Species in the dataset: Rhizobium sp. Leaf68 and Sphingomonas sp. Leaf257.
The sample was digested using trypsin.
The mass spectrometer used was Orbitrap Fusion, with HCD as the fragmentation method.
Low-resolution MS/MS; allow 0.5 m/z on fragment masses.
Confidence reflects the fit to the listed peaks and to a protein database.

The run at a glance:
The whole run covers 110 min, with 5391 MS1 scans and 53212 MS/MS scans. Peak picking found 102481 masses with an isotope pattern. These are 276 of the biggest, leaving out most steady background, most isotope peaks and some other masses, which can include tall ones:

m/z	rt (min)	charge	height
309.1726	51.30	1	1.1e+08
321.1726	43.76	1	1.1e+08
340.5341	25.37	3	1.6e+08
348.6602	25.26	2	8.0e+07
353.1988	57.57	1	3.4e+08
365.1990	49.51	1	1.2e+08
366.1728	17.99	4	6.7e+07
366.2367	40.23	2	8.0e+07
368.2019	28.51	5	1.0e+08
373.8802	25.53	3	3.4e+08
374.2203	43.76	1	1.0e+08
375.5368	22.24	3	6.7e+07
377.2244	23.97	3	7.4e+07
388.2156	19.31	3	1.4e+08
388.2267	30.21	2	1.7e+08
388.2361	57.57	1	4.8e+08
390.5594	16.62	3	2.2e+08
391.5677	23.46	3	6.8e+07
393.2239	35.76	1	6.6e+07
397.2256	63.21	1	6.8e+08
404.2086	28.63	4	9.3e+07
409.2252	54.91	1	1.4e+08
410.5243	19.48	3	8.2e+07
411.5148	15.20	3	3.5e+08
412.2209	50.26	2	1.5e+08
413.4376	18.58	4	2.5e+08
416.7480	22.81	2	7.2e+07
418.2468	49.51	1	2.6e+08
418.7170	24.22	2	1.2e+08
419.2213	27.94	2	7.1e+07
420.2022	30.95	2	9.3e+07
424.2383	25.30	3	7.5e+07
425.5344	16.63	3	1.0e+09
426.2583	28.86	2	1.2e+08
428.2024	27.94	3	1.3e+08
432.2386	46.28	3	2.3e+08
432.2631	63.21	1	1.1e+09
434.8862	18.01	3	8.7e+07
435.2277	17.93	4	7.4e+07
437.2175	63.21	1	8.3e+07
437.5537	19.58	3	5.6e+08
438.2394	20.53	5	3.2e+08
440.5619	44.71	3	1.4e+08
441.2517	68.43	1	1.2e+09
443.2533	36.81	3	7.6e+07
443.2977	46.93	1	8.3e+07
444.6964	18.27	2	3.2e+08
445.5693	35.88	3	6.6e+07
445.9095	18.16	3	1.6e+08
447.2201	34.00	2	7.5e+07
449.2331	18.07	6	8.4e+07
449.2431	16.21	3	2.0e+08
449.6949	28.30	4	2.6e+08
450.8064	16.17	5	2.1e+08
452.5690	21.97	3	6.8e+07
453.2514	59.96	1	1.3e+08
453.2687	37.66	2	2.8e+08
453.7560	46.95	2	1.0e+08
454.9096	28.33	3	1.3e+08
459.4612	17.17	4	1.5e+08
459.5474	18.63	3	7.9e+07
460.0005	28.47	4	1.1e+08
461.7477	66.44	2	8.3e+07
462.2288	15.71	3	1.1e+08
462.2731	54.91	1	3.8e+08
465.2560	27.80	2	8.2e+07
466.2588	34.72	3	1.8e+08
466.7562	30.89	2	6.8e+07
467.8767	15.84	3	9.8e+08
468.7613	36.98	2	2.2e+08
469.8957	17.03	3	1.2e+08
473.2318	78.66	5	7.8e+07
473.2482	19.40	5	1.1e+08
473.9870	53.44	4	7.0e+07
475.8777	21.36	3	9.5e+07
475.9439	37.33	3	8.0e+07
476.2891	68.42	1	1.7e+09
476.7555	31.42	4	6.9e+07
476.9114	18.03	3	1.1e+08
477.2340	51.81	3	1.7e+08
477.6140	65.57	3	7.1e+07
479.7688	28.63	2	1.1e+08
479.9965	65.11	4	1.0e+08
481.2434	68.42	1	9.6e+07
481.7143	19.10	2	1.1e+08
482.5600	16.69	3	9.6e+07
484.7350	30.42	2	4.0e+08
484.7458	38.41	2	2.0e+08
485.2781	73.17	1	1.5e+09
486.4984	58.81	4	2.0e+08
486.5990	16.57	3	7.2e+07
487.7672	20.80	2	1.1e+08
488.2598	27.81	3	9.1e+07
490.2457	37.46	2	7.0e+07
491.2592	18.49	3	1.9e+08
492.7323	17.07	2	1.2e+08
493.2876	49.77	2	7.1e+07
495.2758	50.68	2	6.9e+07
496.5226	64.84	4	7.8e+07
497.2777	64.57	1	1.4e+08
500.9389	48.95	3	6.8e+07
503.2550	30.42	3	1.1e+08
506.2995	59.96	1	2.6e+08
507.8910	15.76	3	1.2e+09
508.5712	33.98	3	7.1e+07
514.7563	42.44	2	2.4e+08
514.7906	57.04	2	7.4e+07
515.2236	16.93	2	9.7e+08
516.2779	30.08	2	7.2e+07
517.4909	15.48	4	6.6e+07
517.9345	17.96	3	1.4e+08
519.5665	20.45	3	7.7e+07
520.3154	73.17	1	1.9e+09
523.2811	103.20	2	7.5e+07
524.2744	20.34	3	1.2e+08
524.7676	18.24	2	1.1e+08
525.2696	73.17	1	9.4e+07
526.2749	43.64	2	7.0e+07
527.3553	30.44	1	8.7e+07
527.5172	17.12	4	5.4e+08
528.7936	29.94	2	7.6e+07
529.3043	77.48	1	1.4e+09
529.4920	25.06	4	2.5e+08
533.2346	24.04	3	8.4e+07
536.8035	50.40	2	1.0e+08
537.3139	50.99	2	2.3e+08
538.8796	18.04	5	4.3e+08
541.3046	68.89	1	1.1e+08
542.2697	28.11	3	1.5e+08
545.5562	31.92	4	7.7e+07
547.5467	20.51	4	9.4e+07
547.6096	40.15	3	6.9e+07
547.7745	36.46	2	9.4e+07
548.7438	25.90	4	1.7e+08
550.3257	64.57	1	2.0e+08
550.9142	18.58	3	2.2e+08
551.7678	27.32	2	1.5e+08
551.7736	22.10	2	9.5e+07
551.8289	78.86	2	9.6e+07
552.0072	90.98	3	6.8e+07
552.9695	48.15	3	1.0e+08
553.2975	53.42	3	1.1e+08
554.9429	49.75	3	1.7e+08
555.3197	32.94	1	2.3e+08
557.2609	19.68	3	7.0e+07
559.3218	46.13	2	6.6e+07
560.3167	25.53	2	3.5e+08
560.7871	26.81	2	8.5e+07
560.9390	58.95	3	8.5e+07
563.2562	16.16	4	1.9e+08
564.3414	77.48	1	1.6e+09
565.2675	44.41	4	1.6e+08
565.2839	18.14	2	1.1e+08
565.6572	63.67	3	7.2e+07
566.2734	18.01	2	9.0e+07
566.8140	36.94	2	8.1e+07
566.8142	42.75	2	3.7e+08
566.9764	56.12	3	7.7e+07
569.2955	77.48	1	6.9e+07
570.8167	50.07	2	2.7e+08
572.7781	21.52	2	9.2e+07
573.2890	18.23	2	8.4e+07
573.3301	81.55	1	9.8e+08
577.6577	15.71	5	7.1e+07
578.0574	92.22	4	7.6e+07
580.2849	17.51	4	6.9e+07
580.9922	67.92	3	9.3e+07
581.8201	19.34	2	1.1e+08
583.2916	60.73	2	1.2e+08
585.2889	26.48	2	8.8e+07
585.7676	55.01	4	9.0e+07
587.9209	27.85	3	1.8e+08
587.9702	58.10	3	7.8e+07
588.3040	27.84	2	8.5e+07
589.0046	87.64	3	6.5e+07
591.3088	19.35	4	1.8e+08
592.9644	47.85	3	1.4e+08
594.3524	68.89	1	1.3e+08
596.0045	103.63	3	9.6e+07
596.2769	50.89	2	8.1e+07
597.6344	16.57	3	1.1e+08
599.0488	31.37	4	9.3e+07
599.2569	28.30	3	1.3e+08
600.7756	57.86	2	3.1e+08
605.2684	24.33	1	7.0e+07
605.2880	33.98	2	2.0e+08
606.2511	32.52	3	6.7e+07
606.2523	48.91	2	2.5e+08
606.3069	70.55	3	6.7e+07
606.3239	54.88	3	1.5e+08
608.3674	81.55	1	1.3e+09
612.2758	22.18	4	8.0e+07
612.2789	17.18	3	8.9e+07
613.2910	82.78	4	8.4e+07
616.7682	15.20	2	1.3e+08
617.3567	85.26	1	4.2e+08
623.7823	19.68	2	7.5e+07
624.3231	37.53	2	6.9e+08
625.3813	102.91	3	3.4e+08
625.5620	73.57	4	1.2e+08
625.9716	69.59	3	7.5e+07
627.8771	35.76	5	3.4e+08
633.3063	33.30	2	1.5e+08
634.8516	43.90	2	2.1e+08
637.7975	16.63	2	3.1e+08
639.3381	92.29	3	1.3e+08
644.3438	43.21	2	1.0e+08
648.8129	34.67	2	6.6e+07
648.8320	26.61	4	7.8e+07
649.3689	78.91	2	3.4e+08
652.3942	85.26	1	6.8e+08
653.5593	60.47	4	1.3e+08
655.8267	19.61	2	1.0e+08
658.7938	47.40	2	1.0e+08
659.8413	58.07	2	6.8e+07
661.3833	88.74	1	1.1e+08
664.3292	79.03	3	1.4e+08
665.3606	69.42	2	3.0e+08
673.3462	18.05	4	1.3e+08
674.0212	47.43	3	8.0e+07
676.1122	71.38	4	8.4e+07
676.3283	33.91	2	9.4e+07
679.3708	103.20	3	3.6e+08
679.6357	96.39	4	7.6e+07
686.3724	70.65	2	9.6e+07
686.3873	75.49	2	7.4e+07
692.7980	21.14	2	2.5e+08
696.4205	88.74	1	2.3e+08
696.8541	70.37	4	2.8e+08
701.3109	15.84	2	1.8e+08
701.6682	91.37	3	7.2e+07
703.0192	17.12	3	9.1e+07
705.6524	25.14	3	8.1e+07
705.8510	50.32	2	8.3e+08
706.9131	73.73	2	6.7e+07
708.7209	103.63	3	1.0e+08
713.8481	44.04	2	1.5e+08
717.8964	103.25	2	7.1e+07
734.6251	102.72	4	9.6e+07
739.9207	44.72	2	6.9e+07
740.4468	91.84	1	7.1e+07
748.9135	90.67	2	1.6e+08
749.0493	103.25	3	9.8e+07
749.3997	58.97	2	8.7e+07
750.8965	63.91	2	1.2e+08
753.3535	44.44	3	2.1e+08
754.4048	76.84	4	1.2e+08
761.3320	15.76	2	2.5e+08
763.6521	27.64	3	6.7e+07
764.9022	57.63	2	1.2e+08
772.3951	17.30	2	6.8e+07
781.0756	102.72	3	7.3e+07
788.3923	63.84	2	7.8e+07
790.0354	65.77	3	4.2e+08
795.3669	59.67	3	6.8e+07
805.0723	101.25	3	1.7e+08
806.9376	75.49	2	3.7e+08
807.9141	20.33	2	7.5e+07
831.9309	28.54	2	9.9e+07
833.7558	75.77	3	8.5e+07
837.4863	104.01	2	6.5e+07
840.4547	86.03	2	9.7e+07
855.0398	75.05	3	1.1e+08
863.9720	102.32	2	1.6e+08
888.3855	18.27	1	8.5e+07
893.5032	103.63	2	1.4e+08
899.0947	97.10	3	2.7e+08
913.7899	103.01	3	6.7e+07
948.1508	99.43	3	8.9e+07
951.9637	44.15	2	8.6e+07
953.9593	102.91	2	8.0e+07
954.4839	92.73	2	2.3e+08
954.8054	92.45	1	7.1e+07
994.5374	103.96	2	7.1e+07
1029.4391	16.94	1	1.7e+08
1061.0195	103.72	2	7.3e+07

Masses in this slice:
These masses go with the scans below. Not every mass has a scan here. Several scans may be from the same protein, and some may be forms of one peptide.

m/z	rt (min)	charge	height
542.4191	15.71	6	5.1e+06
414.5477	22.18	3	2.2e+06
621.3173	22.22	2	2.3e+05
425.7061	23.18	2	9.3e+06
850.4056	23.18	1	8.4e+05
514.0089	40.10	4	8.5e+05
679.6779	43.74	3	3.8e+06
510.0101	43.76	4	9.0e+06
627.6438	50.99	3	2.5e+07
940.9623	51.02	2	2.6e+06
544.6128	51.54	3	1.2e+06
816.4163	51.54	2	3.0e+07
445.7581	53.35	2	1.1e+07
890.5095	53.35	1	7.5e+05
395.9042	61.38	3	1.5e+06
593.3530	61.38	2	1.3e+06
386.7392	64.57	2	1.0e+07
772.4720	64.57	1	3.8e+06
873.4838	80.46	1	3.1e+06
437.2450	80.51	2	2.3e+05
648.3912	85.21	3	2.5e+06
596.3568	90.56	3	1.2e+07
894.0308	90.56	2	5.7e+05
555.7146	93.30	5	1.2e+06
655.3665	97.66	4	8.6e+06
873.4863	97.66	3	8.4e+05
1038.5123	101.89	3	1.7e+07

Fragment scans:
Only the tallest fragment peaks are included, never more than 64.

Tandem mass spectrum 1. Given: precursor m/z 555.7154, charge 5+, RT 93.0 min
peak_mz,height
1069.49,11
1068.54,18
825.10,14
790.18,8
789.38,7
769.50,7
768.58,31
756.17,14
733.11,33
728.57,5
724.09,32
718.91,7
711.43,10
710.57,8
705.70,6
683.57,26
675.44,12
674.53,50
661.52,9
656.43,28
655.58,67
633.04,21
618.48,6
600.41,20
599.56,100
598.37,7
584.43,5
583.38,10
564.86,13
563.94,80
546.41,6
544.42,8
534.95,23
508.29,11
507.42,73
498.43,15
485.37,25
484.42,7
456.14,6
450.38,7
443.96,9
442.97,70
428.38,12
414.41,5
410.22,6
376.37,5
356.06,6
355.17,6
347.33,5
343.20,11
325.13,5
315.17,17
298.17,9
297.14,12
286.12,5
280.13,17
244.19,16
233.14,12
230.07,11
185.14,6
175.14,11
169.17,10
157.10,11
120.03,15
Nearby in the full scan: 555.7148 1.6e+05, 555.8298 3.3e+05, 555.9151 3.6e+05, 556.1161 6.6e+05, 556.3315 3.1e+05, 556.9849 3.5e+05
Identified fragments:
ion	m/z
y1 +R	175.14
y6	728.57
y7(2+) +V	414.41
y8(2+) +G	442.97
y9(2+) +E	507.42
y11(2+) +AL	599.56
y12(2+) +L	655.58
y13(2+) +V	705.70
y14(2+) +T	756.17
b8(2+)	485.37
b9 +V	1068.54
b9(2+)	534.95
b11(2+) +PV	633.04
b12(2+) +T	683.57
b13(2+) +V	733.11
b14(2+) +L	789.38
b15(2+) +A	825.10
y1-H2O	157.10
y4-NH3	484.42
y6-NH3	711.43
b12-H2O(2+)	674.53
b13-H2O(2+)	724.09
a2	233.14
y10(2+) or y16-H2O(3+)	563.94
b10(2+) or y5-NH3	583.38
imm. F	120.03
b9+i	1069.49
Sequence: LFQDDGRHVPVTVLALEGVQVVARR (very strong, 99%)
Source protein: 50S ribosomal protein L3 (rplC, A0ABU5LVA5, Sphingomonas sanguinis)

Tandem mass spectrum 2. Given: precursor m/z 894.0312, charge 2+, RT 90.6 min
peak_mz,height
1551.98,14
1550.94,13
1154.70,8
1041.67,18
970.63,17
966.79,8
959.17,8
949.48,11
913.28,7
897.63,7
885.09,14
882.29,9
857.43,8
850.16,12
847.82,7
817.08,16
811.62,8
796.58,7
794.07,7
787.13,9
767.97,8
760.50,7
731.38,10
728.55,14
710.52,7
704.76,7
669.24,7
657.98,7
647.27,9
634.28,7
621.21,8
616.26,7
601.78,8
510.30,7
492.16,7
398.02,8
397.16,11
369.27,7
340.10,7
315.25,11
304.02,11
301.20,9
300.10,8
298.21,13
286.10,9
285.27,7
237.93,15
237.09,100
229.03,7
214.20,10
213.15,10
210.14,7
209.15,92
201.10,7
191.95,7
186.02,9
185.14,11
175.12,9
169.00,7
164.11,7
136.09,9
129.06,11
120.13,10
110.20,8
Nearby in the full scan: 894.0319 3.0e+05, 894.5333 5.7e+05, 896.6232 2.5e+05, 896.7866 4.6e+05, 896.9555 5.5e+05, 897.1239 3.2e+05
Identified fragments:
ion	m/z
y1 +R	175.12
y8	857.43
y9 +L	970.63
y10 +A	1041.67
y11 +L	1154.70
y15	1550.94
b2 +HV	237.09
y2-NH3	229.03
y7-H2O	710.52
a2	209.15
y7 or b7-H2O	728.55
precursor-H2O(2+)	885.09
y15+i	1551.98
Sequence: HVPVTVLALEGVQVVAR (strong, 90%)
Source protein: 50S ribosomal protein L3 (rplC, A0ABU5LVA5, Sphingomonas sanguinis)

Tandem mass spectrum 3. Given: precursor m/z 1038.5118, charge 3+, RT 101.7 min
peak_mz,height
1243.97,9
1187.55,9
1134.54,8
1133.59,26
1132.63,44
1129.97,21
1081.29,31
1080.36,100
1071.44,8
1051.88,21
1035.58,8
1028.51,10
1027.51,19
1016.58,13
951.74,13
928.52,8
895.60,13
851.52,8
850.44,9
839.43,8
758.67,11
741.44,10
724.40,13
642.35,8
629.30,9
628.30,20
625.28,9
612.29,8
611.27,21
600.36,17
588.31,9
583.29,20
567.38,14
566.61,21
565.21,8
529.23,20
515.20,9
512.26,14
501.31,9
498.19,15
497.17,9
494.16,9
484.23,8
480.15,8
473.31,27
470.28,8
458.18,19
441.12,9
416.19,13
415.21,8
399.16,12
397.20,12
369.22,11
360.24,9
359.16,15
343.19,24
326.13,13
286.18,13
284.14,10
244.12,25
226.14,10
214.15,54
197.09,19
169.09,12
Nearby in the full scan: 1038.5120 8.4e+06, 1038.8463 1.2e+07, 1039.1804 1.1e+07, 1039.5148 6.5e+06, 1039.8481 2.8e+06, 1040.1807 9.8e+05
Identified fragments:
ion	m/z
y3 +QGR	360.24
y4 +I	473.31
y5 +D	588.31
y7 +YV	850.44
y9 +GQ	1035.58
y10 +P	1132.63
y17(2+)	951.74
y19(2+) +AE	1051.88
y20(2+) +G	1080.36
y22(2+) +DV	1187.55
y23(2+) +L	1243.97
b2 +VN	214.15
b3 +E	343.19
b4 +D	458.18
b5 +G	515.20
b6 +L	628.30
b7 +L	741.44
b2-NH3	197.09
b3-NH3	326.13
b5-H2O	497.17
b5-NH3	498.19
b6-NH3	611.27
b7-NH3	724.40
b8-NH3	839.43
a6	600.36
b6-NH3+i	612.29
b6+i	629.30
y10+i	1133.59
Sequence: VNEDGLLDVGAEISADHFVPGQYVDIQGR (very strong, 99%)
Source protein: 50S ribosomal protein L3 (rplC, A0ABU5LVA5, Sphingomonas sanguinis)

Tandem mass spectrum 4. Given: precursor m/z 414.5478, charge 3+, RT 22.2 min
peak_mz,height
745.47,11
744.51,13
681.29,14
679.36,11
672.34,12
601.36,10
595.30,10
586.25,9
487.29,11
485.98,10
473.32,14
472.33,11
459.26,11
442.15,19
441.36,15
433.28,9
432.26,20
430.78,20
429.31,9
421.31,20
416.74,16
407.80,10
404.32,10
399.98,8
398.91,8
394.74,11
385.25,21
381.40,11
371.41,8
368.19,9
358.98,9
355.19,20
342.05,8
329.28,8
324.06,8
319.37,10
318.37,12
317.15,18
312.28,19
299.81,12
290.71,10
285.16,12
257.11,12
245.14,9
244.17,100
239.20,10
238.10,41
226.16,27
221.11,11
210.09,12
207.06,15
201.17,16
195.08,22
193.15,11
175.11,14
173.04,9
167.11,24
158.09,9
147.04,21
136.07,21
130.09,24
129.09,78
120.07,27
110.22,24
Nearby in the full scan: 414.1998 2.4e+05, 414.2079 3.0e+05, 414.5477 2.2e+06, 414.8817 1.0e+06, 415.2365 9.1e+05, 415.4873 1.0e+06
Identified fragments:
ion	m/z
y1 +K	147.04
y2 +P	244.17
y4 +VE	472.33
y5 +E	601.36
y6 +A	672.34
y8(2+) +GK	429.31
b2 +(+43.01)-GH	238.10
b3 +F	385.25
b3(2+)	193.15
b4 +G	442.15
y1-H2O	129.09
y2-H2O	226.16
y3-H2O	355.19
a2	210.09
imm. F	120.07
Sequence: (+43.01)-GHFGKAEVEPK (strong, 85%)
Source protein: 50S ribosomal protein L3 (rplC, A0ABU5LVA5, Sphingomonas sanguinis)

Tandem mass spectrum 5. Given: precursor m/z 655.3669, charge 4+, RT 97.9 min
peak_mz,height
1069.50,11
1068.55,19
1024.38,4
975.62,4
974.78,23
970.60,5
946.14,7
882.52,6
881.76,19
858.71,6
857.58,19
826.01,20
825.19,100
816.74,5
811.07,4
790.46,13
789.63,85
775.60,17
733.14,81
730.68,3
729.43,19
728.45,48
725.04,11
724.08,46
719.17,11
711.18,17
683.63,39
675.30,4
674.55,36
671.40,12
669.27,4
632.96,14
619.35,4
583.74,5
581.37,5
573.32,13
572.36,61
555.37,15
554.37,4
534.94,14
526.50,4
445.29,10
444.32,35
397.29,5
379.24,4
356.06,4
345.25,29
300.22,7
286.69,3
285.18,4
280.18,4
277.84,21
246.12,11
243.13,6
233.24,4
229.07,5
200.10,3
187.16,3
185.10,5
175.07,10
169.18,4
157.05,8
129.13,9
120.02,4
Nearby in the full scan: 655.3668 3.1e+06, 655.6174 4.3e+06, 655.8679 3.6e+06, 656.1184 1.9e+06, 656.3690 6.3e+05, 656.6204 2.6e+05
Compared with scan 1, the neutral mass is about 156.10 Da lighter. Recurring here: scan 1's b9, b9(2+), b11(2+), b12(2+), b13(2+), b14(2+), b15(2+) and y1. Shifted by that mass: that scan's y6 to 572.36 (y5 here).
Identified fragments:
ion	m/z
y1 +R	175.07
y2 +A	246.12
y3 +V	345.25
y4 +V	444.32
y5 +Q	572.36
y5(2+)	286.69
y6 +V	671.40
y7 +G	728.45
y8 +E	857.58
y9 +L	970.60
b5	619.35
b9	1068.55
b9(2+)	534.94
b11(2+) +PV	632.96
b12(2+) +T	683.63
b13(2+) +V	733.14
b14(2+) +L	789.63
b15(2+) +A	825.19
b16(2+) +L	881.76
b17(2+) +E	946.14
b18(2+) +G	974.78
y1-H2O	157.05
y5-H2O	554.37
y5-NH3	555.37
b2-H2O	243.13
b12-H2O(2+)	674.55
b13-H2O(2+)	724.08
a2	233.24
imm. F	120.02
y4+i	445.29
y5+i	573.32
y7+i	729.43
y8+i	858.71
b9+i	1069.50
Sequence: LFQDDGRHVPVTVLALEGVQVVAR (very strong, 99%)
Source protein: 50S ribosomal protein L3 (rplC, A0ABU5LVA5, Sphingomonas sanguinis)

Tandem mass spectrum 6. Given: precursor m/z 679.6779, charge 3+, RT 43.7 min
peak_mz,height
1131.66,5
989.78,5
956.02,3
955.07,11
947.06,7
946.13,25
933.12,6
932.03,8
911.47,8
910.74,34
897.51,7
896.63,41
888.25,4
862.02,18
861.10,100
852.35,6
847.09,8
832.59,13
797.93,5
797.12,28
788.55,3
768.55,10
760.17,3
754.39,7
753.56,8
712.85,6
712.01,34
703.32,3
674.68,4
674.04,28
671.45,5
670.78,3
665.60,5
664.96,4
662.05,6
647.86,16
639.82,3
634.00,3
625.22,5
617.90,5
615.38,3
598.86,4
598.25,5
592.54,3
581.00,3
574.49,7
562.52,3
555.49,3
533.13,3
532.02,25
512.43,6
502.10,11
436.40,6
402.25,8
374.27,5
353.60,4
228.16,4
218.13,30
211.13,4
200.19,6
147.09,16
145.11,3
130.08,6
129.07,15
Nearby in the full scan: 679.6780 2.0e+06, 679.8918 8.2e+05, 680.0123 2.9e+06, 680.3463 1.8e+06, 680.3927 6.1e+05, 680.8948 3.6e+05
Identified fragments:
ion	m/z
y1 +K	147.09
y2 +A	218.13
y4 +GV	374.27
y6 +GA	502.10
y7 +L	615.38
y13(2+)	617.90
y15(2+) +RD	753.56
b4	532.02
b6(2+) +RD	402.25
b11(2+)	647.86
b12(2+) +Q	712.01
b13(2+) +L	768.55
b14(2+) +G	797.12
b15(2+) +A	832.59
b16(2+) +G	861.10
b17(2+) +V	910.74
b18(2+) +A	946.13
a1 or y1-H2O	129.07
precursor-H2O(3+)	674.04
b4+i	533.13
Sequence: REMDRDGYTAVQLGAGVAK (very strong, 99%)
Source protein: 50S ribosomal protein L3 (rplC, A0ABU5LVA5, Sphingomonas sanguinis)

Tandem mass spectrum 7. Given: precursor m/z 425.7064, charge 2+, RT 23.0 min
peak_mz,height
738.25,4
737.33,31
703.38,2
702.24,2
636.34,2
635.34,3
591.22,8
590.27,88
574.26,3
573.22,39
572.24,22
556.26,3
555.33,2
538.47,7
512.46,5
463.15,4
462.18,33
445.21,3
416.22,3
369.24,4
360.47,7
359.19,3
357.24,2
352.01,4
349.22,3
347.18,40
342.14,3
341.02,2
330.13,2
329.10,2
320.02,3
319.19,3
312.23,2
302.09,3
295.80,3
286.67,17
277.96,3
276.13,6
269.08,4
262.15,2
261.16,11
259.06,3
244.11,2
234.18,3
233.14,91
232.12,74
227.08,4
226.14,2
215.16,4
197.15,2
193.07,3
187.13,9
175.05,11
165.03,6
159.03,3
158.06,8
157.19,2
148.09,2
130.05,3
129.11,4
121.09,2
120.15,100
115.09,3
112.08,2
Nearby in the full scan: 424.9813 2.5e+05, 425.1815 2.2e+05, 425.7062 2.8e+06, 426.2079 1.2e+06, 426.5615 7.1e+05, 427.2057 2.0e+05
Identified fragments:
ion	m/z
y1 +R	175.05
y2 +G	232.12
y3 +D	347.18
y4 +D	462.18
y5 +Q	590.27
y6 +F	737.33
b2 +LF	261.16
y1-NH3	158.06
y2-NH3	215.16
y4-NH3	445.21
y5-H2O	572.24
y5-NH3	573.22
y5-H2O(2+)	286.67
a2	233.14
imm. F	120.15
y4+i	463.15
y5-NH3+i	574.26
y5+i	591.22
y6+i	738.25
Sequence: LFQDDGR (strong, 95%)
Source protein: 50S ribosomal protein L3 (rplC, A0ABU5LVA5, Sphingomonas sanguinis)

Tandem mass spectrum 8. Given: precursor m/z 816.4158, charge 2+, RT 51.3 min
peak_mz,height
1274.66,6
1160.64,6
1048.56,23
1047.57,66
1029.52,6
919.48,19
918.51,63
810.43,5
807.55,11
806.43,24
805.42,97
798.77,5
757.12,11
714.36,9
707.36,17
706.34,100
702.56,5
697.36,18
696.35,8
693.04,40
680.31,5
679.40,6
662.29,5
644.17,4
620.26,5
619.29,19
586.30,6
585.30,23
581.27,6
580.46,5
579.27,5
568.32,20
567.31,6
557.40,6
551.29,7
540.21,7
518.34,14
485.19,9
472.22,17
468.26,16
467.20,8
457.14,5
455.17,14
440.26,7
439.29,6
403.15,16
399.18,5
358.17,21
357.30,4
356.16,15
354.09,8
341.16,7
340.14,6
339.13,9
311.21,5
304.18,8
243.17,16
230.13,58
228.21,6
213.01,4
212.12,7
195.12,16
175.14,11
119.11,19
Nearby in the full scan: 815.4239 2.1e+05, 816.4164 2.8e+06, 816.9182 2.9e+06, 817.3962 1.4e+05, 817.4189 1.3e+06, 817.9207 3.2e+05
Identified fragments:
ion	m/z
y1 +R	175.14
y2 +E	304.18
y3 +V	403.15
y4 +D	518.34
y5 +T	619.29
y6 +S	706.34
y7 +V	805.42
y8 +I	918.51
y9 +E	1047.57
y10 +L	1160.64
y11 +N	1274.66
b2 +TQ	230.13
b3 +Q	358.17
b4 +N	472.22
b5 +L	585.30
b6 +E	714.36
y9-H2O	1029.52
y12-H2O(2+)	693.04
y13-H2O(2+)	757.12
b2-H2O	212.12
b3-NH3	341.16
b4-NH3	455.17
b5-H2O	567.31
b5-NH3	568.32
b6-H2O	696.35
b6-NH3	697.36
b7-NH3	810.43
a5	557.40
b5+i	586.30
y5+i	620.26
y6+i	707.36
y7+i	806.43
y8+i	919.48
y9+i	1048.56
Sequence: TQQNLEIVSTDVER (very strong, 99%)
Source protein: 50S ribosomal protein L3 (rplC, A0ABU5LVA5, Sphingomonas sanguinis)

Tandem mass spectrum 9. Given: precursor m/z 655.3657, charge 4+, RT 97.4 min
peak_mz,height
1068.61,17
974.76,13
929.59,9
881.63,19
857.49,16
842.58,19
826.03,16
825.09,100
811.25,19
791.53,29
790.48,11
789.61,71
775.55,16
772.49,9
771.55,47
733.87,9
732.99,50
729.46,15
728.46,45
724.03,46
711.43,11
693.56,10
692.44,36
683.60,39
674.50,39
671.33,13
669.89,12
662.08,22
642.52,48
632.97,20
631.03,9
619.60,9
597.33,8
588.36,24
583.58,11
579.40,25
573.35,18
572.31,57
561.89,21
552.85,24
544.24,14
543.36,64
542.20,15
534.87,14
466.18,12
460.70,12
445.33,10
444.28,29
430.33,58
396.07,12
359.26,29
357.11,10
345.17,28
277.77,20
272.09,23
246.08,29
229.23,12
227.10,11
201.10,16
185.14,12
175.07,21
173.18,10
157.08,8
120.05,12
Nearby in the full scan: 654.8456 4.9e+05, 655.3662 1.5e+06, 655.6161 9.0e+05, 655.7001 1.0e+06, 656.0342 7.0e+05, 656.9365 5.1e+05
The same precursor as scan 5 and at about the same time. The peaks in common include scan 5's y1, y2, y3, y4, y5, y6, y7 and y8.
Identified fragments:
ion	m/z
y1 +R	175.07
y2 +A	246.08
y3 +V	345.17
y3(2+)	173.18
y4 +V	444.28
y5 +Q	572.31
y6 +V	671.33
y7 +G	728.46
y8 +E	857.49
b9	1068.61
b9(2+)	534.87
b11(2+) +PV	632.97
b12(2+) +T	683.60
b13(2+) +V	732.99
b14(2+) +L	789.61
b15(2+) +A	825.09
b16(2+) +L	881.63
b18(2+) +EG	974.76
y1-H2O	157.08
b12-H2O(2+)	674.50
b13-H2O(2+)	724.03
imm. F	120.05
y4+i	445.33
y5+i	573.35
y7+i	729.46
Sequence: LFQDDGRHVPVTVLALEGVQVVAR (very strong, 99%)
Source protein: 50S ribosomal protein L3 (rplC, A0ABU5LVA5, Sphingomonas sanguinis)

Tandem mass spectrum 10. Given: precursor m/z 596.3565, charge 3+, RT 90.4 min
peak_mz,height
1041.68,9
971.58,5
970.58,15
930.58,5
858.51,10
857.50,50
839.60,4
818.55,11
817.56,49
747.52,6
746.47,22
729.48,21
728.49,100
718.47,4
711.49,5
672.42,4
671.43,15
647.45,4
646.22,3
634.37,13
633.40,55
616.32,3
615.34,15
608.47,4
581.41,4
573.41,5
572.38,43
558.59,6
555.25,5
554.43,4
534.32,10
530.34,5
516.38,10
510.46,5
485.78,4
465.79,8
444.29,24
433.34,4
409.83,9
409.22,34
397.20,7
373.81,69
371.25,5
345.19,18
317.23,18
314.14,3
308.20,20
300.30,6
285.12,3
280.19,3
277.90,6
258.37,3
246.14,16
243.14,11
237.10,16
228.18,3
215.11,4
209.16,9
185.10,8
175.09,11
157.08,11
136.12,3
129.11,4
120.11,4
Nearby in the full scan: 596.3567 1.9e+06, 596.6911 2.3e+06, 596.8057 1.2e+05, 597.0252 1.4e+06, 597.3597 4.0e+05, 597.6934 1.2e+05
Same neutral mass as scan 2, at another charge and at about the same time. Shared peaks include that scan's b2, y1, y8, y9 and y10.
Identified fragments:
ion	m/z
y1 +R	175.09
y2 +A	246.14
y3 +V	345.19
y4 +V	444.29
y5 +Q	572.38
y6 +V	671.43
y7 +G	728.49
y8 +E	857.50
y9 +L	970.58
y9(2+)	485.78
y10 +A	1041.68
b2 +HV	237.10
b4 +PV	433.34
b5 +T	534.32
b6 +V	633.40
b6(2+)	317.23
b7 +L	746.47
b7(2+)	373.81
b8 +A	817.56
b8(2+)	409.22
b9 +L	930.58
b9(2+)	465.79
b10(2+) +E	530.34
b12(2+) +GV	608.47
y1-H2O	157.08
y2-H2O	228.18
y5-H2O	554.43
y7-NH3	711.49
b5-H2O	516.38
b6-H2O	615.34
a2	209.16
y5+i	573.41
b6-H2O+i	616.32
b6+i	634.37
y7+i	729.48
b7+i	747.52
b8+i	818.55
y8+i	858.51
y9+i	971.58
Sequence: HVPVTVLALEGVQVVAR (very strong, 99%)
Source protein: 50S ribosomal protein L3 (rplC, A0ABU5LVA5, Sphingomonas sanguinis)

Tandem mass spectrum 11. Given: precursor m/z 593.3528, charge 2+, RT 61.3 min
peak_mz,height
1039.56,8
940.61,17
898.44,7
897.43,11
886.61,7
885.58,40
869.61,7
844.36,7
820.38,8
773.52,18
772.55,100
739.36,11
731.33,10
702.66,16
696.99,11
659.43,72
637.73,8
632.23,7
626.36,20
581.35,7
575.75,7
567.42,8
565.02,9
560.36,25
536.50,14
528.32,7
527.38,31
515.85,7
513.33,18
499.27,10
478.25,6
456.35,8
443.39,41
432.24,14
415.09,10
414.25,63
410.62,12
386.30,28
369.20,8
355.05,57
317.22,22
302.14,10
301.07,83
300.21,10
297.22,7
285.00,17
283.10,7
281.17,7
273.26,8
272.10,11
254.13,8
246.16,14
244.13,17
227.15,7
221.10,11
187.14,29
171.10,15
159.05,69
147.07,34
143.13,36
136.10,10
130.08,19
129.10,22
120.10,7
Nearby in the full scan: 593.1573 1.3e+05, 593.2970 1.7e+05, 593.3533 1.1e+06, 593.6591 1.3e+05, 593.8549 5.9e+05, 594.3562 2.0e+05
Identified fragments:
ion	m/z
y1 +K	147.07
y2 +V	246.16
y3 +A	317.22
y4 +D	432.24
y5 +K	560.36
y6 +V	659.43
y7 +I	772.55
y8 +L	885.58
y8(2+)	443.39
y9(2+) +W	536.50
y10(2+) +G	565.02
b3 +GGW	301.07
b4 +L	414.25
b5 +I	527.38
b6 +V	626.36
b8 +KD	869.61
b9 +A	940.61
b10 +V	1039.56
y1-H2O	129.10
y3-NH3	300.21
b3-H2O	283.10
a4	386.30
imm. W	159.05
b4+i	415.09
b5+i	528.32
y7+i	773.52
y8+i	886.61
Sequence: GGWLIVKDAVK (very strong, 99%)
Source protein: 50S ribosomal protein L3 (rplC, A0ABU5LVA5, Sphingomonas sanguinis)

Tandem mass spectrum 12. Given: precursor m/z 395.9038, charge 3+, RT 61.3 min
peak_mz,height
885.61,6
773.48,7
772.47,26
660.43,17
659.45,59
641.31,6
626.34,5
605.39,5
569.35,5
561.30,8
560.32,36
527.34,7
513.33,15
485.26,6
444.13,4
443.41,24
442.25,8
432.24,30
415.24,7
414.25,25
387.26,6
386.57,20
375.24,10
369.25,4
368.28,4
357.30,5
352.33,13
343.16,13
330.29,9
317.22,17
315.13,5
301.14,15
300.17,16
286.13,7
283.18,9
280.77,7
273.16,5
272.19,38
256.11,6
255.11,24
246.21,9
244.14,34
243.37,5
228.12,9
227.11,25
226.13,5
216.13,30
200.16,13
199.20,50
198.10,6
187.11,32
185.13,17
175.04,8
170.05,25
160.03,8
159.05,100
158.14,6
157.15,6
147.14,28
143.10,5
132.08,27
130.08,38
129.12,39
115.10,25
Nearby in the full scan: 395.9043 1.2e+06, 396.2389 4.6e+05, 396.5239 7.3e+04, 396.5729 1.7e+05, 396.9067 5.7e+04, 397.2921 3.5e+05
The same neutral mass as scan 11, at another charge and at about the same time. The peaks in common include that scan's y2, y3, y4, y5, y6, y7, y8 and y8(2+).
Identified fragments:
ion	m/z
y1 +K	147.14
y2 +V	246.21
y3 +A	317.22
y4 +D	432.24
y5 +K	560.32
y5(2+)	280.77
y6 +V	659.45
y6(2+)	330.29
y7 +I	772.47
y7(2+)	386.57
y8 +L	885.61
y8(2+)	443.41
b2 +GG	115.10
b4 +WL	414.25
b5 +I	527.34
b6 +V	626.34
y1-H2O	129.12
y3-NH3	300.17
b3-H2O	283.18
imm. W	159.05
y5+i	561.30
y6+i	660.43
y7+i	773.48
Sequence: GGWLIVKDAVK (very strong, 99%)
Source protein: 50S ribosomal protein L3 (rplC, A0ABU5LVA5, Sphingomonas sanguinis)

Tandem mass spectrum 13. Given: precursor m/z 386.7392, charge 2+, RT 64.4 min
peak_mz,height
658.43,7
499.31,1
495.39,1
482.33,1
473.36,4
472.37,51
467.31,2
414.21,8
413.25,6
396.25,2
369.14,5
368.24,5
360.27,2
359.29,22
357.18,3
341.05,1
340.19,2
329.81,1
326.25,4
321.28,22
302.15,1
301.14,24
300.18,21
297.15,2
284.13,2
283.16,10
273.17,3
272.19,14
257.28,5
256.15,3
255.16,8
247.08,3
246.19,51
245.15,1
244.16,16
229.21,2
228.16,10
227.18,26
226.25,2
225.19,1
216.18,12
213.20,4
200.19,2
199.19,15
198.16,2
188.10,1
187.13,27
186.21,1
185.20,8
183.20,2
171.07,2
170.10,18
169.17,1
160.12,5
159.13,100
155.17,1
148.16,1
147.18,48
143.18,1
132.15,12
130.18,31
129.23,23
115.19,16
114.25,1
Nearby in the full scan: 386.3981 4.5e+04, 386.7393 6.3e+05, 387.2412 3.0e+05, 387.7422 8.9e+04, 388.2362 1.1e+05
Against scan 12, this peptide measures about 413.23 Da lighter. Recurring here: scan 12's b2, b4, y1 and y2. Moved by the same mass: that scan's y7 to 359.29 (y3 here), y8 to 472.37 (y4 here).
Identified fragments:
ion	m/z
y1 +K	147.18
y2 +V	246.19
y3 +I	359.29
y4 +L	472.37
y5 +W	658.43
b2 +GG	115.19
b3 +W	301.14
b4 +L	414.21
b3-H2O	283.16
b4-H2O	396.25
imm. W	159.13
y3+i	360.27
y4+i	473.36
Sequence: GGWLIVK (very strong, 99%)
Source protein: 50S ribosomal protein L3 (rplC, A0ABU5LVA5, Sphingomonas sanguinis)

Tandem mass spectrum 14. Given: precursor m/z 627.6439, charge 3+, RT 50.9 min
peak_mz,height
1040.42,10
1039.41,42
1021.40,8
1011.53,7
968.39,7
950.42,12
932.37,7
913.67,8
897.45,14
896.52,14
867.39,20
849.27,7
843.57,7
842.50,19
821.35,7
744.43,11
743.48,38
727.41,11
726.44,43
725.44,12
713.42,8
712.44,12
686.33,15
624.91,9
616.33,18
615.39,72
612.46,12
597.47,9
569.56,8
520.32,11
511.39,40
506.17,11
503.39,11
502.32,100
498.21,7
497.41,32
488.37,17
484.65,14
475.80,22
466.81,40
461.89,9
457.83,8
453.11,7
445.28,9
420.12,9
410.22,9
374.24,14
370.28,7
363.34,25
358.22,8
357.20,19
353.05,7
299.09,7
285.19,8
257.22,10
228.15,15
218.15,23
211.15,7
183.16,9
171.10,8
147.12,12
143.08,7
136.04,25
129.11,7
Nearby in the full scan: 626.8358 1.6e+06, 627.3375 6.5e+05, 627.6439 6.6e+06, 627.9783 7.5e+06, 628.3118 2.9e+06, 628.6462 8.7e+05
Compared with scan 6, the neutral mass is about 156.10 Da lighter. The peaks in common include that scan's y1, y2, y4, y6 and y7.
Identified fragments:
ion	m/z
y1 +K	147.12
y2 +A	218.15
y4 +GV	374.24
y5 +A	445.28
y6 +G	502.32
y7 +L	615.39
y8 +Q	743.48
y9 +V	842.50
y10 +A	913.67
b8	968.39
b8(2+)	484.65
b9 +A	1039.41
b9(2+)	520.32
y1-H2O	129.11
y4-NH3	357.20
y7-H2O	597.47
y8-H2O	725.44
y8-NH3	726.44
y10-NH3	896.52
b6-H2O	686.33
b7-H2O	849.27
b8-H2O	950.42
b9-H2O	1021.40
b9-H2O(2+)	511.39
b11-H2O(2+)	624.91
b7 or y17-H2O(2+)	867.39
imm. Y	136.04
y6+i	503.39
y7+i	616.33
y8-NH3+i	727.41
y8+i	744.43
y9+i	843.57
b9+i	1040.42
Sequence: EMDRDGYTAVQLGAGVAK (very strong, 99%)
Source protein: 50S ribosomal protein L3 (rplC, A0ABU5LVA5, Sphingomonas sanguinis)

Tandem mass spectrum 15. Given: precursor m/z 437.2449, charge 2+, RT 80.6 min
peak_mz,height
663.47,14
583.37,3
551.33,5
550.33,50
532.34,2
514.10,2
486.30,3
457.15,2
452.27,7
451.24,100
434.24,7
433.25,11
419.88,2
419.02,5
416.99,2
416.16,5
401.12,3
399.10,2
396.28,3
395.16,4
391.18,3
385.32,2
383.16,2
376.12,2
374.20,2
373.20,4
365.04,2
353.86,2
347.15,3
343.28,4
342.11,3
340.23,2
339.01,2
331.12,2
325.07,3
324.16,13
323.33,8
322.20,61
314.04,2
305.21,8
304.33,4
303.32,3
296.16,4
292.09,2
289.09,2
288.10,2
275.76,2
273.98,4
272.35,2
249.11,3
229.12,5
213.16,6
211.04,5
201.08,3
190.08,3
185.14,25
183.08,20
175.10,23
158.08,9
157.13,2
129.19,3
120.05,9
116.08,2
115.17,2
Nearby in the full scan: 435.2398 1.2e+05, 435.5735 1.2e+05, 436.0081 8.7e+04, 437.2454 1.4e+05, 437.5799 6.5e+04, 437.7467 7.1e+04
Identified fragments:
ion	m/z
y1 +R	175.10
y2 +F	322.20
y3 +E	451.24
y4 +V	550.33
y5 +L	663.47
b2 +(-17.03)-QV	211.04
b3 +L	324.16
y1-H2O	157.13
y1-NH3	158.08
y2-NH3	305.21
y3-H2O	433.25
y4-H2O	532.34
a2	183.08
a3	296.16
imm. F	120.05
y3+i	452.27
y4+i	551.33
Sequence: (-17.03)-QVLVEFR (very strong, 99%)
Source protein: 50S ribosomal protein L3 (rplC, A0ABU5LVA5, Sphingomonas sanguinis)

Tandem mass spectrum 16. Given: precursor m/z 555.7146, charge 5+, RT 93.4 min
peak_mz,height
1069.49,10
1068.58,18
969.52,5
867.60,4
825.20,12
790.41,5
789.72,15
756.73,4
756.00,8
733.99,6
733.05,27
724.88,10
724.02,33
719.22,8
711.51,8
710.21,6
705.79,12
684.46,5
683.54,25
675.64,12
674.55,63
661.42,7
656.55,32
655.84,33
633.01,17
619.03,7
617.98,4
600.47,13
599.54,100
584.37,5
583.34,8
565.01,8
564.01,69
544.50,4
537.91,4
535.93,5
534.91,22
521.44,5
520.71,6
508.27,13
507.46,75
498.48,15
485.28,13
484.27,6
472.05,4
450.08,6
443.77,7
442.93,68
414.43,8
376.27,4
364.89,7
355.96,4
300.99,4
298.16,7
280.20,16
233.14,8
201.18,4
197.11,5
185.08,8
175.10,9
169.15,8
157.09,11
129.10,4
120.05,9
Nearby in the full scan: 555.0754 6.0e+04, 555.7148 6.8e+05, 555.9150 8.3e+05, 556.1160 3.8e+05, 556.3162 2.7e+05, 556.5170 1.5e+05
Same precursor as scan 1 and at about the same time. Shared peaks include scan 1's y1, y7(2+), y8(2+), y9(2+), y11(2+), y12(2+), y13(2+) and y14(2+).
Identified fragments:
ion	m/z
y1 +R	175.10
y6(2+)	364.89
y7(2+) +V	414.43
y8(2+) +G	442.93
y9(2+) +E	507.46
y11(2+) +AL	599.54
y12(2+) +L	655.84
y13(2+) +V	705.79
y14(2+) +T	756.00
b8	969.52
b8(2+)	485.28
b9 +V	1068.58
b9(2+)	534.91
b11(2+) +PV	633.01
b12(2+) +T	683.54
b13(2+) +V	733.05
b14(2+) +L	789.72
b15(2+) +A	825.20
y1-H2O	157.09
y4-NH3	484.27
y6-NH3	711.51
b12-H2O(2+)	674.55
b13-H2O(2+)	724.02
a2	233.14
b10(2+) or y5-NH3	583.34
imm. F	120.05
b9+i	1069.49
Sequence: LFQDDGRHVPVTVLALEGVQVVARR (very strong, 99%)
Source protein: 50S ribosomal protein L3 (rplC, A0ABU5LVA5, Sphingomonas sanguinis)

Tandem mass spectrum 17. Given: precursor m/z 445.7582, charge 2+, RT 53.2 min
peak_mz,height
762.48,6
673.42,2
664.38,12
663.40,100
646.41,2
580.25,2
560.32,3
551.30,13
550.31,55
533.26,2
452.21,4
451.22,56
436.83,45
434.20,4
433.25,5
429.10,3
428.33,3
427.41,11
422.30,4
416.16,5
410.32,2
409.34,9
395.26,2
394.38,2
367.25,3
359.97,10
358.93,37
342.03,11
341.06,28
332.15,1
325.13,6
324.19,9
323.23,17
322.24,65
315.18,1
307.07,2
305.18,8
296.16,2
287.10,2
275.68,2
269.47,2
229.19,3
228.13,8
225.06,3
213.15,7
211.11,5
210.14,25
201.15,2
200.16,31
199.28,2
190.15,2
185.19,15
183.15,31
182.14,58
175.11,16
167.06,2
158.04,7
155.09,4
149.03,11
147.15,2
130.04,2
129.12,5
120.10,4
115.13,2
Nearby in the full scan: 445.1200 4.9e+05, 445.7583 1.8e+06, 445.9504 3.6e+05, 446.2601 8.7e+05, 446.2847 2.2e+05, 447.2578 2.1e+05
Relative to scan 15, the neutral mass is about 17.03 Da heavier. Shared peaks include that scan's y1, y2, y3, y4 and y5. Shifted by that mass: scan 15's b2 to 228.13, b3 to 341.06.
Identified fragments:
ion	m/z
y1 +R	175.11
y2 +F	322.24
y3 +E	451.22
y4 +V	550.31
y5 +L	663.40
y6 +V	762.48
b2 +QV	228.13
b3 +L	341.06
y1-NH3	158.04
y2-NH3	305.18
y3-H2O	433.25
y5-NH3	646.41
b2-H2O	210.14
b4-H2O	422.30
a2	200.16
precursor-H2O(2+)	436.83
imm. F	120.10
y3+i	452.21
y5+i	664.38
Sequence: QVLVEFR (very strong, 99%)
Source protein: 50S ribosomal protein L3 (rplC, A0ABU5LVA5, Sphingomonas sanguinis)

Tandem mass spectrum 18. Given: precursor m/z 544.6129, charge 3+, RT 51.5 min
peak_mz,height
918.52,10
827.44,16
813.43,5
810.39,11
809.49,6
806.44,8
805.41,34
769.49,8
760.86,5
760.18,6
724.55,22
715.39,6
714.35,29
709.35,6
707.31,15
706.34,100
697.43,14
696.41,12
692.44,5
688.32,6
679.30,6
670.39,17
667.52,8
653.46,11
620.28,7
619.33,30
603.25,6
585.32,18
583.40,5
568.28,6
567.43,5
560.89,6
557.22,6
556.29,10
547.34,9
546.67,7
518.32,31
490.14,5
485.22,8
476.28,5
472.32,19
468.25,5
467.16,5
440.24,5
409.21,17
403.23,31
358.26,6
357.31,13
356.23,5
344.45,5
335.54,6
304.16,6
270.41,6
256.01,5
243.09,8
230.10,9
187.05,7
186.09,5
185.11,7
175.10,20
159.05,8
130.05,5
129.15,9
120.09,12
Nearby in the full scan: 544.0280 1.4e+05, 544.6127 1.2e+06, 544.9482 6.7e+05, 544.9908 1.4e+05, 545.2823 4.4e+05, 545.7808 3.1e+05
Same neutral mass as scan 8, in a different charge state and at about the same time. Shared peaks include scan 8's y1, y2, y3, y4, y5, y6, y7 and y8.
Identified fragments:
ion	m/z
y1 +R	175.10
y2 +E	304.16
y3 +V	403.23
y4 +D	518.32
y5 +T	619.33
y6 +S	706.34
y7 +V	805.41
y8 +I	918.52
b2 +TQ	230.10
b4 +QN	472.32
b5 +L	585.32
b6 +E	714.35
b7 +I	827.44
y6-H2O	688.32
b5-NH3	568.28
b6-H2O	696.41
b7-NH3	810.39
y5+i	620.28
y6+i	707.31
b6+i	715.39
y7+i	806.44
Sequence: TQQNLEIVSTDVER (very strong, 99%)
Source protein: 50S ribosomal protein L3 (rplC, A0ABU5LVA5, Sphingomonas sanguinis)

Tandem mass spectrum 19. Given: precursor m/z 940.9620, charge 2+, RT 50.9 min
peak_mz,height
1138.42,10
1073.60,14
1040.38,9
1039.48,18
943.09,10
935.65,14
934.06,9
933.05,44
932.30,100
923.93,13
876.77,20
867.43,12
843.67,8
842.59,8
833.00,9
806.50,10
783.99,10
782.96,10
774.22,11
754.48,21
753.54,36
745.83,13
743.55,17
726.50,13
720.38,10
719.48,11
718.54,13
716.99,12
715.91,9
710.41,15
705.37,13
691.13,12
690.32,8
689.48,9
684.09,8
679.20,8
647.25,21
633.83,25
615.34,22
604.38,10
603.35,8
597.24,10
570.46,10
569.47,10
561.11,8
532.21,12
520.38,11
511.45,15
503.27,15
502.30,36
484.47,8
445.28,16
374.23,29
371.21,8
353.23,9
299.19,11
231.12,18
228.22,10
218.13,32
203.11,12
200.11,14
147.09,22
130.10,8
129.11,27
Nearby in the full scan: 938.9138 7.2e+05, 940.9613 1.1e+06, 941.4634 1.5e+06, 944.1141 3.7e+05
Same neutral mass as scan 14, at another charge and at about the same time. Recurring here: scan 14's y1, y2, y4, y5, y6, y7, y8 and y9.
Identified fragments:
ion	m/z
y1 +K	147.09
y2 +A	218.13
y4 +GV	374.23
y5 +A	445.28
y6 +G	502.30
y7 +L	615.34
y8 +Q	743.55
y9 +V	842.59
y15(2+)	753.54
b4	532.21
b5 +D	647.25
b7 +GY	867.43
b9 +TA	1039.48
b9(2+)	520.38
b10 +V	1138.42
y1-H2O	129.11
y2-H2O	200.11
y3-H2O	299.19
precursor-H2O(2+)	932.30
y6+i	503.27
b9+i	1040.38
Sequence: EMDRDGYTAVQLGAGVAK (very strong, 99%)
Source protein: 50S ribosomal protein L3 (rplC, A0ABU5LVA5, Sphingomonas sanguinis)

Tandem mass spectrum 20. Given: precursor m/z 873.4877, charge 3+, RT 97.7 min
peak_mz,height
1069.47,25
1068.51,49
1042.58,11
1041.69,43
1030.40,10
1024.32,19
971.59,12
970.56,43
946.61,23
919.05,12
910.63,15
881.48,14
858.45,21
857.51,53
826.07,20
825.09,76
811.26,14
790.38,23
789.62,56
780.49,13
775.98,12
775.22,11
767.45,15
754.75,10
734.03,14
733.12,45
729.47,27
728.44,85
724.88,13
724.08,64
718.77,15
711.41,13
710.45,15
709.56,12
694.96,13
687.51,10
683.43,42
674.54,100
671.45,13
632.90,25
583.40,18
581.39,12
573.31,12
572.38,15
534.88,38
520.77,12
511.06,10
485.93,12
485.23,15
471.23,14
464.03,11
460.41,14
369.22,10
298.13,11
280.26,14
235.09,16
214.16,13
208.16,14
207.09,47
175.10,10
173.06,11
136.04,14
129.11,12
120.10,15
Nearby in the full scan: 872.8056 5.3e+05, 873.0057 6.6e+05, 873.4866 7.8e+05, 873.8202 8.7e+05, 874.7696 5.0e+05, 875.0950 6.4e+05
The same neutral mass as scan 5, at another charge and at about the same time. Recurring here: scan 5's b15(2+), b16(2+), y1, y5, y6, y7, y8 and y9.
Identified fragments:
ion	m/z
y1 +R	175.10
y5	572.38
y6 +V	671.45
y7 +G	728.44
y8 +E	857.51
y9 +L	970.56
y9(2+)	485.93
y10 +A	1041.69
y15(2+)	775.98
b8(2+)	485.23
b9 +V	1068.51
b9(2+)	534.88
b10(2+) +P	583.40
b11(2+) +V	632.90
b12(2+) +T	683.43
b13(2+) +V	733.12
b14(2+) +L	789.62
b15(2+) +A	825.09
b16(2+) +L	881.48
b19(2+) +EGV	1024.32
y7-H2O	710.45
b12-H2O(2+)	674.54
b13-H2O(2+)	724.08
imm. F	120.10
y7+i	729.47
y8+i	858.45
y9+i	971.59
y10+i	1042.58
b9+i	1069.47
Sequence: LFQDDGRHVPVTVLALEGVQVVAR (very strong, 99%)
Source protein: 50S ribosomal protein L3 (rplC, A0ABU5LVA5, Sphingomonas sanguinis)

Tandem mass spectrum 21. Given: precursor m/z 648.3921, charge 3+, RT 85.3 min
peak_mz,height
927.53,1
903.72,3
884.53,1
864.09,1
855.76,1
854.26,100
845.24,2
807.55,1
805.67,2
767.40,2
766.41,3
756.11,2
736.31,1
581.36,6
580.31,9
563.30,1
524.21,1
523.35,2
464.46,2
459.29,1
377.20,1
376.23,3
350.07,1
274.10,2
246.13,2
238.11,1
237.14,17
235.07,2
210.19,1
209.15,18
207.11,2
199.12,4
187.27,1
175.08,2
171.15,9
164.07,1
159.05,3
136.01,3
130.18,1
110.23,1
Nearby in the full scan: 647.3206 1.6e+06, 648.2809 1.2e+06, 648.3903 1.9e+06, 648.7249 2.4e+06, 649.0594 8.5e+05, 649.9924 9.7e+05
Relative to scan 16, the neutral mass is about 831.38 Da lighter. Shared peaks include scan 16's y1 and y14(2+). Shifted by that mass: scan 16's b9 to 237.14 (b2 here).
Identified fragments:
ion	m/z
y1 +R	175.08
y14(2+)	756.11
y16(2+) +PV	854.26
y17(2+) +V	903.72
b2 +HV	237.14
y16-H2O(2+)	845.24
a2	209.15
Sequence: HVPVTVLALEGVQVVARR (strong, 90%)
Source protein: 50S ribosomal protein L3 (rplC, A0ABU5LVA5, Sphingomonas sanguinis)

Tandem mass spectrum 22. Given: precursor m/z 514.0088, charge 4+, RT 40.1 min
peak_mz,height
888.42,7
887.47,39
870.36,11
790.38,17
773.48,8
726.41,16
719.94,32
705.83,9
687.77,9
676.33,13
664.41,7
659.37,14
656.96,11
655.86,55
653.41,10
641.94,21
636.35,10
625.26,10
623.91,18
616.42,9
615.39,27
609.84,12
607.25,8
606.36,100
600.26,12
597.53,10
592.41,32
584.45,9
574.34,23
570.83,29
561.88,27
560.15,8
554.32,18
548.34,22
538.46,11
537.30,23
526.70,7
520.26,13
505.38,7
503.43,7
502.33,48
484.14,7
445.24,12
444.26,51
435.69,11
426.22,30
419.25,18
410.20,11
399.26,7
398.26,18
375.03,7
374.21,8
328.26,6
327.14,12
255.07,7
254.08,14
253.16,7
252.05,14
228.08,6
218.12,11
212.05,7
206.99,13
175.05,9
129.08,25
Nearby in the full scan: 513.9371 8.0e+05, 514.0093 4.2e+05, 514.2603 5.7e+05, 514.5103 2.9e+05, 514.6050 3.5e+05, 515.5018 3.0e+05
Relative to scan 6, the neutral mass is about 15.99 Da heavier. Recurring here: scan 6's y2, y4, y6 and y7. Moved by the same mass, divided by the ion's charge: that scan's b4 to 548.34, b6(2+) to 410.20, b11(2+) to 655.86, b12(2+) to 719.94.
Identified fragments:
ion	m/z
y2 +AK	218.12
y4 +GV	374.21
y6 +GA	502.33
y7 +L	615.39
b4	548.34
b6(2+) +RD	410.20
b9(2+) +GYT	570.83
b10(2+) +A	606.36
b11(2+) +V	655.86
b12(2+) +Q	719.94
y8-NH3	726.41
b9-H2O(2+)	561.88
a1 or y1-H2O	129.08
b8(2+) or a4	520.26
y6+i	503.43
y7+i	616.42
Sequence: REM(+15.99)DRDGYTAVQLGAGVAK (very strong, 99%)
Source protein: 50S ribosomal protein L3 (rplC, A0ABU5LVA5, Sphingomonas sanguinis)

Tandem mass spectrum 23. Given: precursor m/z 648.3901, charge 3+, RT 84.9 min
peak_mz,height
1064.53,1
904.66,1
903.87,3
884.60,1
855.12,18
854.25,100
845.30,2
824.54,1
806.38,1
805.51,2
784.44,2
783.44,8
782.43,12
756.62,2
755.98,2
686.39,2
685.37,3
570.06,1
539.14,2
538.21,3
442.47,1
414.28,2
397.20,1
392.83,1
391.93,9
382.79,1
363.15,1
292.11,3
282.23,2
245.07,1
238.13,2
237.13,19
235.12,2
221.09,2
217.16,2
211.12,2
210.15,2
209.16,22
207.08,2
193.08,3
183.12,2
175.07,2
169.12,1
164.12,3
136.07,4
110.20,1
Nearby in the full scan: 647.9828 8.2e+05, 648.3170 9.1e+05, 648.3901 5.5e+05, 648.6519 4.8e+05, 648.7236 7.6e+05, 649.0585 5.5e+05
The same precursor as scan 21 and at about the same time. The peaks in common include that scan's b2, y1, y14(2+), y16(2+) and y17(2+).
Identified fragments:
ion	m/z
y1 +R	175.07
y14(2+)	755.98
y16(2+) +PV	854.25
y17(2+) +V	903.87
b2 +HV	237.13
b4(2+) +PV	217.16
a2	209.16
Sequence: HVPVTVLALEGVQVVARR (strong, 90%)
Source protein: 50S ribosomal protein L3 (rplC, A0ABU5LVA5, Sphingomonas sanguinis)

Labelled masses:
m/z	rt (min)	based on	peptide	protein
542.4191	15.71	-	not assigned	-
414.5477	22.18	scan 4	(+43.01)-GHFGKAEVEPK	rplC
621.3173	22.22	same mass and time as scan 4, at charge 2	(+43.01)-GHFGKAEVEPK	rplC
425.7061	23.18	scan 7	LFQDDGR	rplC
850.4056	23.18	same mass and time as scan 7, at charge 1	LFQDDGR	rplC
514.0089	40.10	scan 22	REM(+15.99)DRDGYTAVQLGAGVAK	rplC
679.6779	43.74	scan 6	REMDRDGYTAVQLGAGVAK	rplC
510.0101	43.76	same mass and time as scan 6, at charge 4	REMDRDGYTAVQLGAGVAK	rplC
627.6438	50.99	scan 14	EMDRDGYTAVQLGAGVAK	rplC
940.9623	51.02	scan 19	EMDRDGYTAVQLGAGVAK	rplC
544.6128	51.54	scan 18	TQQNLEIVSTDVER	rplC
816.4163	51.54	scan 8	TQQNLEIVSTDVER	rplC
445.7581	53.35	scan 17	QVLVEFR	rplC
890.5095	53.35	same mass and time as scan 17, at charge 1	QVLVEFR	rplC
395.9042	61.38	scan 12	GGWLIVKDAVK	rplC
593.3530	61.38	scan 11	GGWLIVKDAVK	rplC
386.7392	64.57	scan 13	GGWLIVK	rplC
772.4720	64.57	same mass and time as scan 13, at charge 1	GGWLIVK	rplC
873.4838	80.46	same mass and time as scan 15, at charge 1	(-17.03)-QVLVEFR	rplC
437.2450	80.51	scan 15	(-17.03)-QVLVEFR	rplC
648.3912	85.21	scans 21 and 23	HVPVTVLALEGVQVVARR	rplC
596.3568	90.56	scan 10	HVPVTVLALEGVQVVAR	rplC
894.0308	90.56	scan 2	HVPVTVLALEGVQVVAR	rplC
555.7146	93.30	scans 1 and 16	LFQDDGRHVPVTVLALEGVQVVARR	rplC
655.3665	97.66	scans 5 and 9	LFQDDGRHVPVTVLALEGVQVVAR	rplC
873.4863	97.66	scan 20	LFQDDGRHVPVTVLALEGVQVVAR	rplC
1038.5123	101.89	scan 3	VNEDGLLDVGAEISADHFVPGQYVDIQGR	rplC

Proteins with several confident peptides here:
- Scans 1, 2, 3, 4, 5, 6, 7, 8, 9, 10, 11, 12, 13, 14, 15, 16, 17, 18, 19, 20, 21, 22 and 23: 13 peptides of 50S ribosomal protein L3 (rplC, A0ABU5LVA5, Sphingomonas sanguinis). These scans cover residues 15-57, 67-113, 172-185 and 199-209 of its 244 residues.